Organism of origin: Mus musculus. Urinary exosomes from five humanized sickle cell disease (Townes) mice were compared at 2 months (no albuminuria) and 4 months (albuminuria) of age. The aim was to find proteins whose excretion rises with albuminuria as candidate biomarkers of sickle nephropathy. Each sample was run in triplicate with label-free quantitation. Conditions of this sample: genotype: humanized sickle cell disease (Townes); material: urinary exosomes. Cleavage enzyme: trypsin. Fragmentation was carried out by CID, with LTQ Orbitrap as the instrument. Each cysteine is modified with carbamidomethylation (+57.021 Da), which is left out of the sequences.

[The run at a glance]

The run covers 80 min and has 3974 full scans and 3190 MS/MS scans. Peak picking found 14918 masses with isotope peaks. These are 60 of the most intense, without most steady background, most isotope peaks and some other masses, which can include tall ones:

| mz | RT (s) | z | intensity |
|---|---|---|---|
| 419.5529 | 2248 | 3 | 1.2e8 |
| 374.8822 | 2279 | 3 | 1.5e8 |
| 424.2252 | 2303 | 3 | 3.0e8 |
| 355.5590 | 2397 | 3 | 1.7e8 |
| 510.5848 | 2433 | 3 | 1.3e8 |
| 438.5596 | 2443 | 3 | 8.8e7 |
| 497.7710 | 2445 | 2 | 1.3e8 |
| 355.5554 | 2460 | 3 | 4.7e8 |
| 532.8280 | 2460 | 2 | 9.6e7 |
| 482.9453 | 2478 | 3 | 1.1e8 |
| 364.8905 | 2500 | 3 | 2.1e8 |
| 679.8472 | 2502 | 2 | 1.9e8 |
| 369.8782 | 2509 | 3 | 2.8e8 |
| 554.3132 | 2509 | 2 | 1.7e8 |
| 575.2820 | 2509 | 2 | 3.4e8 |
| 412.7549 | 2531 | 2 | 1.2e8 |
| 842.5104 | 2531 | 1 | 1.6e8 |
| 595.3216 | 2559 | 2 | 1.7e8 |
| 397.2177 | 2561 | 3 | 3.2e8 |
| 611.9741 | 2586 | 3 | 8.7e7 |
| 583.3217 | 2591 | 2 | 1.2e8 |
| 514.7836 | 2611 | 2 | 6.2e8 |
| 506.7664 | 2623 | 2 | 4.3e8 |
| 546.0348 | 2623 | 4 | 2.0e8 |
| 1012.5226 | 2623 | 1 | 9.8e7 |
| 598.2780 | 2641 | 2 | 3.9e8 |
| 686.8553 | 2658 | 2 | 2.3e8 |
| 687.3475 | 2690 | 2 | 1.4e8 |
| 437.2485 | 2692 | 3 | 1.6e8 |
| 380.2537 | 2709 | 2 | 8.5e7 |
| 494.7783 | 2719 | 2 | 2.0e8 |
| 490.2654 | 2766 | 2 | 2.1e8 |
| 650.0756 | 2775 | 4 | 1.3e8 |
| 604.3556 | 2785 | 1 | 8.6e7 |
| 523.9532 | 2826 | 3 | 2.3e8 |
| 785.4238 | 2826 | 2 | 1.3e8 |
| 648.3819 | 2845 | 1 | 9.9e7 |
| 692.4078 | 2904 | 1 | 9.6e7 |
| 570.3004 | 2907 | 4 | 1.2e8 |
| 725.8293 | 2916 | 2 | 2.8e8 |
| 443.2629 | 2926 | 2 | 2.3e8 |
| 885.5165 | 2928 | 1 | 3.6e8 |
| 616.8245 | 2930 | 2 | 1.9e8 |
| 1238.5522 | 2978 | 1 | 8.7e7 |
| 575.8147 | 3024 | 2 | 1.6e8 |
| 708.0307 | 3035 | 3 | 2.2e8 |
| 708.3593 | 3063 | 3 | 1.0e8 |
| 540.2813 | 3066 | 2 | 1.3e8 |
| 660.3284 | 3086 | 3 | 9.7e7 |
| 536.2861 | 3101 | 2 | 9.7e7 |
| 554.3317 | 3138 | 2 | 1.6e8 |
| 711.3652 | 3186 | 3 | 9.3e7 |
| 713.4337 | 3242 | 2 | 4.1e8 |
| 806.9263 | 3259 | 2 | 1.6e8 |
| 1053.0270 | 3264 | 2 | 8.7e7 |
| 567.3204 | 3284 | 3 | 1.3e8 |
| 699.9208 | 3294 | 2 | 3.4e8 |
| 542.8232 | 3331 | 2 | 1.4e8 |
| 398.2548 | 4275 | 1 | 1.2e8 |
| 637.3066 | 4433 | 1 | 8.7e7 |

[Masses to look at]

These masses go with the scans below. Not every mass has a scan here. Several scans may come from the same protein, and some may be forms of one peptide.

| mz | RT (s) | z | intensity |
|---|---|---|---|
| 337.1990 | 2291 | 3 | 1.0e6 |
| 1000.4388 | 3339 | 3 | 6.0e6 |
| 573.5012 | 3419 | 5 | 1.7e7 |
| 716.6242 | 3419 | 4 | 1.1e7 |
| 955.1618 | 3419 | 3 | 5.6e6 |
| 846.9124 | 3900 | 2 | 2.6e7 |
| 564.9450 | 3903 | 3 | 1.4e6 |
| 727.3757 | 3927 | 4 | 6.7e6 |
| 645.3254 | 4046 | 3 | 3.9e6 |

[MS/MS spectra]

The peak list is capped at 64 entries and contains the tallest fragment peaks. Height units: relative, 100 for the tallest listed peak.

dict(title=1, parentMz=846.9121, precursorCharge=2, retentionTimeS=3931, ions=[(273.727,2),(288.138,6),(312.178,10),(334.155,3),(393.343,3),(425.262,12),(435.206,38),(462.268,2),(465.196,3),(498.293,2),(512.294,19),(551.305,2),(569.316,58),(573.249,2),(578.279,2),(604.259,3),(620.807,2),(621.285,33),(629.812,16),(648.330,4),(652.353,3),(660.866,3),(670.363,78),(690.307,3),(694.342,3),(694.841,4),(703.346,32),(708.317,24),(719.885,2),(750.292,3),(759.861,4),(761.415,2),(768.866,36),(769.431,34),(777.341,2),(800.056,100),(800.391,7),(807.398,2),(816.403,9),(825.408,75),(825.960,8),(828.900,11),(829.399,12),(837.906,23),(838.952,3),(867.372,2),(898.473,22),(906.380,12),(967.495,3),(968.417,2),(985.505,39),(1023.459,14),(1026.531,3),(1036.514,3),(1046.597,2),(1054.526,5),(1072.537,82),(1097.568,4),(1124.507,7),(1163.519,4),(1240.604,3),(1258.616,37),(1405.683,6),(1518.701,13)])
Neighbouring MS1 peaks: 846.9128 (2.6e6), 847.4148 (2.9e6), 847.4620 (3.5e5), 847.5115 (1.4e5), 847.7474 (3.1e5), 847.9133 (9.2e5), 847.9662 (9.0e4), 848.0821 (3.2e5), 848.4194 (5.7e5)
Peak annotations: 288.138 b2+ | 312.178 y2+ | 334.155 internal FW | 425.262 y3+ | 435.206 b3+ | 465.196 internal MFW | 512.294 y4+ | 551.305 y5-H2O+ | 569.316 y5+ | 620.807 y11-H2O++ | 621.285 b4+ | 629.812 y11++ | 652.353 y6-H2O+ | 670.363 y6+ | 690.307 b5-H2O+ | 694.342 y12-H2O++ | 694.841 y12-H2O++ M+1 | 703.346 y12++ | 708.317 b5+ | 759.861 b13++ | 768.866 y13++ | 769.431 y7+ | 777.341 b6-H2O+ | 837.906 p-H2O++ | 898.473 y8+ | 906.380 b7-H2O+ | 967.495 y9-H2O+ | 985.505 y9+ | 1023.459 b8+ | 1054.526 y10-H2O+ | 1072.537 y10+ | 1124.507 b9+ | 1163.519 b10-H2O+ | 1240.604 y11-H2O+ | 1258.616 y11+ | 1405.683 y12+ | 1518.701 b13+
Potential peptides: {"(+43.01)-LMFWSSEVTGSLHR": 0.90}

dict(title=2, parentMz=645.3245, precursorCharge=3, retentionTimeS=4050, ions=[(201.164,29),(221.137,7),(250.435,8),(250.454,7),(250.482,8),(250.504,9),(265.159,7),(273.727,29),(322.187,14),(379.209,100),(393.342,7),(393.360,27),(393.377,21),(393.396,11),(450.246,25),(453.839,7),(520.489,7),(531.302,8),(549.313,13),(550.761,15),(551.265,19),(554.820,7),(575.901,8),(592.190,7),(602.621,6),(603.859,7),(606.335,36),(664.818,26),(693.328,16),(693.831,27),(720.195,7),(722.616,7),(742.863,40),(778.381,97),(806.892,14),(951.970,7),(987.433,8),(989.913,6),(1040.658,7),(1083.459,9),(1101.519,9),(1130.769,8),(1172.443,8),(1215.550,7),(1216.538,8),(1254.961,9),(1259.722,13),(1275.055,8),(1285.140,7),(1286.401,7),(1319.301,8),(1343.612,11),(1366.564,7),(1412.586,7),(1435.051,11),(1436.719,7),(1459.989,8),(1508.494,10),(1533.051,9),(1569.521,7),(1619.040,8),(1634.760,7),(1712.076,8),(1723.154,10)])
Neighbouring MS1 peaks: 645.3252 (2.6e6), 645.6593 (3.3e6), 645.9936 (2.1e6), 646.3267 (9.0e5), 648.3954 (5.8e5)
Peak annotations: 322.187 y2+ | 379.209 y3+ | 450.246 y4+ | 549.313 y5+ | 550.761 b9++ | 551.265 b9++ M+1 | 606.335 y6+ | 664.818 b11++ | 693.328 b12++ | 693.831 b12++ M+1 | 742.863 b13++ | 778.381 b14++ | 806.892 b15++ | 987.433 b8+ | 1215.550 b10+
Potential peptides: {"(+43.01)-VADYMNHLIDIGVAGFR": 0.70}

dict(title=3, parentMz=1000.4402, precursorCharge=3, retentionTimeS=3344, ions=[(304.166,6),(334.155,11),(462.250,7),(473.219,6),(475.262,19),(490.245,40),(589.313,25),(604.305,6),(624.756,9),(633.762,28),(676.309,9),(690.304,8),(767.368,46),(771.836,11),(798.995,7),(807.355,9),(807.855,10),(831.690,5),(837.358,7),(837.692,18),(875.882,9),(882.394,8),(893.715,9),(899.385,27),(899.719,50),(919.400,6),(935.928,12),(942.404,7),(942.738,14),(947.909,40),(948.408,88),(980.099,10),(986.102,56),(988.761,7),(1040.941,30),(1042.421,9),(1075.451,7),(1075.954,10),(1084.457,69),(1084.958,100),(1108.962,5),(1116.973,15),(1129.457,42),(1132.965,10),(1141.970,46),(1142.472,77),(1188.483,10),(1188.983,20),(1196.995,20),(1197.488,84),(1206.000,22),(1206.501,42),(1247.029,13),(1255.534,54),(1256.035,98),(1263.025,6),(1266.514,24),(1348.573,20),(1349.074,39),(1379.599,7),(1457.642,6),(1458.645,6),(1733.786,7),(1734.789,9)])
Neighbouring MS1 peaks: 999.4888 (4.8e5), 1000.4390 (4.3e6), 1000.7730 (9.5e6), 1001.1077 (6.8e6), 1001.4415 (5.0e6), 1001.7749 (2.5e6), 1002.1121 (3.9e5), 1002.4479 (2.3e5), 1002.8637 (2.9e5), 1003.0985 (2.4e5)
Peak annotations: 304.166 b2+ | 334.155 internal FW | 462.250 a3+ | 475.262 y5+ | 490.245 b3+ | 589.313 b4+ | 604.305 y6+ | 624.756 y11-H2O++ | 633.762 y11++ | 690.304 y12++ | 767.368 y7+ | 771.836 y13++ | 807.355 y14++ | 807.855 y14++ M+1 | 837.358 y23+++ | 837.692 y23+++ M+1 | 875.882 y15++ | 882.394 y8+ | 899.385 y24+++ | 899.719 y24+++ M+1 | 919.400 y16++ | 935.928 b16++ | 947.909 y17++ | 948.408 y25+++ | 1040.941 y19++ | 1042.421 y9+ | 1075.451 y20-H2O++ | 1075.954 y20-NH3++ | 1084.457 y20++ | 1084.958 y20++ M+1 | 1116.973 b19++ | 1129.457 y10+ | 1132.965 y21-H2O++ | 1141.970 y21++ | 1142.472 y21++ M+1 | 1196.995 y22-H2O++ | 1197.488 y22-NH3++ | 1206.000 y22++ | 1206.501 y22++ M+1 | 1247.029 y23-NH3++ | 1255.534 y23++ | 1256.035 y23++ M+1 | 1263.025 b21++ | 1266.514 y11+ | 1348.573 y24++ | 1349.074 y24++ M+1 | 1379.599 y12+ | 1457.642 b13+ | 1458.645 b13+ M+1 | 1733.786 b15+ | 1734.789 b15+ M+1
Potential peptides: {"(+43.01)-LFWVQDSGEGSHAYIHSCDYEGGSVR": 0.80}

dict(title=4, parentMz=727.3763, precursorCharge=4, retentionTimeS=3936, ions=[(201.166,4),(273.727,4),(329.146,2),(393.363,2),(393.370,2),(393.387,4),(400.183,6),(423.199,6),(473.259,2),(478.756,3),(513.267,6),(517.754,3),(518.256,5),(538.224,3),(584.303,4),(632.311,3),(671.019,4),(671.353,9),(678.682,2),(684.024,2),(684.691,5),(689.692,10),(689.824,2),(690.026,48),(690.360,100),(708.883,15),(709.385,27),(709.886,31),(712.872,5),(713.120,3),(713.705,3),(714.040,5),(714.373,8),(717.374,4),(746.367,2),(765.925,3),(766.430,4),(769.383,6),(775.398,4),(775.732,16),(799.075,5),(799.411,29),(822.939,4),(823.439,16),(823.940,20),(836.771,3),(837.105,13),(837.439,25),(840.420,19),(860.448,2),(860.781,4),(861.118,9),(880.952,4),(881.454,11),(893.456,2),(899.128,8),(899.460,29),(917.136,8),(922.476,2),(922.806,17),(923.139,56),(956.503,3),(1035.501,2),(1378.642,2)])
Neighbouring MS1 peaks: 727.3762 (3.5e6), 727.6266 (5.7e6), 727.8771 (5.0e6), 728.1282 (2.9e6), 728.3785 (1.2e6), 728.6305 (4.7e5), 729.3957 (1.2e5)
Peak annotations: 329.146 b3+ | 400.183 b4+ | 513.267 b5+ | 517.754 b11++ | 584.303 b6+ | 689.692 y20+++ | 708.883 y14++ | 769.383 b8+ | 822.939 y16++ | 840.420 b9+
Potential peptides: {"(+43.01)-VADALANAAGHLDDLPGALSALSDLHAHK": 0.35}

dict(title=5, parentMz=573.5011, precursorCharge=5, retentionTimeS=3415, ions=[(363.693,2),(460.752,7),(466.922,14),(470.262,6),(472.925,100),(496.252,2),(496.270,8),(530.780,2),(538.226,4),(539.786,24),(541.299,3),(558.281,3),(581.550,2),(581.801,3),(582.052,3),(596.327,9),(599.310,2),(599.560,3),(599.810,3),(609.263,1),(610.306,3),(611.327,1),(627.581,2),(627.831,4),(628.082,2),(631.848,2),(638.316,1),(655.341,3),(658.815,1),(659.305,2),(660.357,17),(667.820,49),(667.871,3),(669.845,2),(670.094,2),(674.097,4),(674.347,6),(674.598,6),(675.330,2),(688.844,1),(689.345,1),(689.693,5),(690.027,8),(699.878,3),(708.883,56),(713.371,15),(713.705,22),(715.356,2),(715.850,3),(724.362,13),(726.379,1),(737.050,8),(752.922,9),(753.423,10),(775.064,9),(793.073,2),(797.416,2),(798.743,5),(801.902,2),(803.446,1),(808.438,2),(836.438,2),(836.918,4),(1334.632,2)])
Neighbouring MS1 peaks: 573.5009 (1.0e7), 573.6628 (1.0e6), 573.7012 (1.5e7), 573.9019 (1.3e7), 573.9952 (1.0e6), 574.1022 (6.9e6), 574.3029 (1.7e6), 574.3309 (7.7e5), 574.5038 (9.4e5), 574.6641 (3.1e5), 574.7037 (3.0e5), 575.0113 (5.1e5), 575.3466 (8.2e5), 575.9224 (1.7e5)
Peak annotations: 460.752 y8++ | 470.262 b5+ | 472.925 y14+++ | 496.252 b11++ | 496.270 y9++ | 530.780 y10-H2O++ | 539.786 y10++ | 541.299 b6+ | 596.327 y11++ | 610.306 b13++ | 631.848 y12++ | 638.316 b7-NH3+ | 655.341 b7+ | 658.815 b14-H2O++ | 659.305 b14-NH3++ | 660.357 y13++ | 667.820 b14++ | 689.693 y20+++ | 690.027 y20+++ M+1 | 699.878 y14-H2O++ | 708.883 y14++ | 713.371 y21+++ | 713.705 y21+++ M+1 | 715.356 b15-H2O++ | 715.850 b15-NH3++ | 724.362 b15++ | 726.379 b8+ | 737.050 y22+++ | 775.064 y23+++ | 797.416 b9+ | 798.743 y24+++ | 836.438 y25+++ | 836.918 b18++ | 1334.632 b14+
Potential peptides: {"VADALANAAGHLDDLPGALSALSDLHAHK": 0.99}

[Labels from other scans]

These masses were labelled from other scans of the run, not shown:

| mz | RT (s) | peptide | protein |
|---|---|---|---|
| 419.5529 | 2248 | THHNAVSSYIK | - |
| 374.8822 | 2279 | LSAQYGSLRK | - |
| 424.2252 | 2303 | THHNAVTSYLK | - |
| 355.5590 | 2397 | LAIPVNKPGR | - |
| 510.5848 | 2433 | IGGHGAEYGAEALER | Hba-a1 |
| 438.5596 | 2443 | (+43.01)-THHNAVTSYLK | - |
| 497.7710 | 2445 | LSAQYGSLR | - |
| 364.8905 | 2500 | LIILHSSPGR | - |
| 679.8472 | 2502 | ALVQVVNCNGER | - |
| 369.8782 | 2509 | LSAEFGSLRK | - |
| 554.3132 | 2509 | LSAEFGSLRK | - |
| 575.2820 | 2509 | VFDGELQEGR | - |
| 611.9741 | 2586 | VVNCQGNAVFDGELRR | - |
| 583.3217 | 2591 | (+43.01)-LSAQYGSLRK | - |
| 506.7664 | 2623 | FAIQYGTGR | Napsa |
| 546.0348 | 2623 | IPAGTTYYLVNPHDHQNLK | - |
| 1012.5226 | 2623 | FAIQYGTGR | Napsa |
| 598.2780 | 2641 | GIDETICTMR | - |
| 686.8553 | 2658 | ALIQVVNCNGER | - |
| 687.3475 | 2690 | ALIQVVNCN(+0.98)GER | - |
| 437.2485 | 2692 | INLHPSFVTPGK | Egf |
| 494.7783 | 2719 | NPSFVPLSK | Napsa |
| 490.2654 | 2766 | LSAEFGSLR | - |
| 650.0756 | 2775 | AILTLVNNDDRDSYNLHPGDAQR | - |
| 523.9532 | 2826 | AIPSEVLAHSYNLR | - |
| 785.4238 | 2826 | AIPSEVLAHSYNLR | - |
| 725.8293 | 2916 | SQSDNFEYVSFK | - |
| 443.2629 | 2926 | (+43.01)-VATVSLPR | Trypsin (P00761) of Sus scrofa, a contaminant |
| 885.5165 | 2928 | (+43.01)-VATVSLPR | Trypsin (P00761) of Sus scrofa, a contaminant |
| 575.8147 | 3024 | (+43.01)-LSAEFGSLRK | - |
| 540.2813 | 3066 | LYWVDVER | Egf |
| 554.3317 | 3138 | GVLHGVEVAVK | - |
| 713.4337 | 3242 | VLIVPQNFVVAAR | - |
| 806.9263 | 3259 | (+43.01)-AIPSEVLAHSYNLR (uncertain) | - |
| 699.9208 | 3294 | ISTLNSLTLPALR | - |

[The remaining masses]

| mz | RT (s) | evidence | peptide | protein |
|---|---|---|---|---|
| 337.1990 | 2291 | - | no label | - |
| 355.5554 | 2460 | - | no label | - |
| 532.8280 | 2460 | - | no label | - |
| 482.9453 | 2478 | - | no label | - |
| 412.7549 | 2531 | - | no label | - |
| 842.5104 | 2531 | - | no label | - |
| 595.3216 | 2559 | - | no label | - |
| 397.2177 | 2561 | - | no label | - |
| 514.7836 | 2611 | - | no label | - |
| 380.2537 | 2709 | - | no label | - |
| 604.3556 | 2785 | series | likely a PEG-type polymer or detergent, in a series with steps of C2H4O | - |
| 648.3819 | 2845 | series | likely a PEG-type polymer or detergent, in a series with steps of C2H4O | - |
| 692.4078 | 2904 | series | likely a PEG-type polymer or detergent, in a series with steps of C2H4O | - |
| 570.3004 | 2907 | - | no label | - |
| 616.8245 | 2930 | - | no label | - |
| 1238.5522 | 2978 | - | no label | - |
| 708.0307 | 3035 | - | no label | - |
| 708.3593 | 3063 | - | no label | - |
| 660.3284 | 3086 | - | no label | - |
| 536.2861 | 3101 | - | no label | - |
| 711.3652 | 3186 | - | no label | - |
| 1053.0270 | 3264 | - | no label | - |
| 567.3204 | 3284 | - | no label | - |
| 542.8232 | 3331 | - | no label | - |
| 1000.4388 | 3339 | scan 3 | (+43.01)-LFWVQDSGEGSHAYIHSCDYEGGSVR (uncertain) | Egf, if the peptide is right |
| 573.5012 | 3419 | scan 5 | VADALANAAGHLDDLPGALSALSDLHAHK | Hba-a1 |
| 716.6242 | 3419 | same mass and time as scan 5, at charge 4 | VADALANAAGHLDDLPGALSALSDLHAHK | Hba-a1 |
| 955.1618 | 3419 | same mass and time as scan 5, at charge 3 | VADALANAAGHLDDLPGALSALSDLHAHK | Hba-a1 |
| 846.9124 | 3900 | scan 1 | (+43.01)-LMFWSSEVTGSLHR | Egf |
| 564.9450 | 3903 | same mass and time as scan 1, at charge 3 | (+43.01)-LMFWSSEVTGSLHR | Egf |
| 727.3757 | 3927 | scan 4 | (+43.01)-VADALANAAGHLDDLPGALSALSDLHAHK (only a guess) | Hba-a1, if the peptide is right |
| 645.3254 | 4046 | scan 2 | (+43.01)-VADYMNHLIDIGVAGFR (uncertain) | Amy2a5 (or a close relative), if the peptide is right |
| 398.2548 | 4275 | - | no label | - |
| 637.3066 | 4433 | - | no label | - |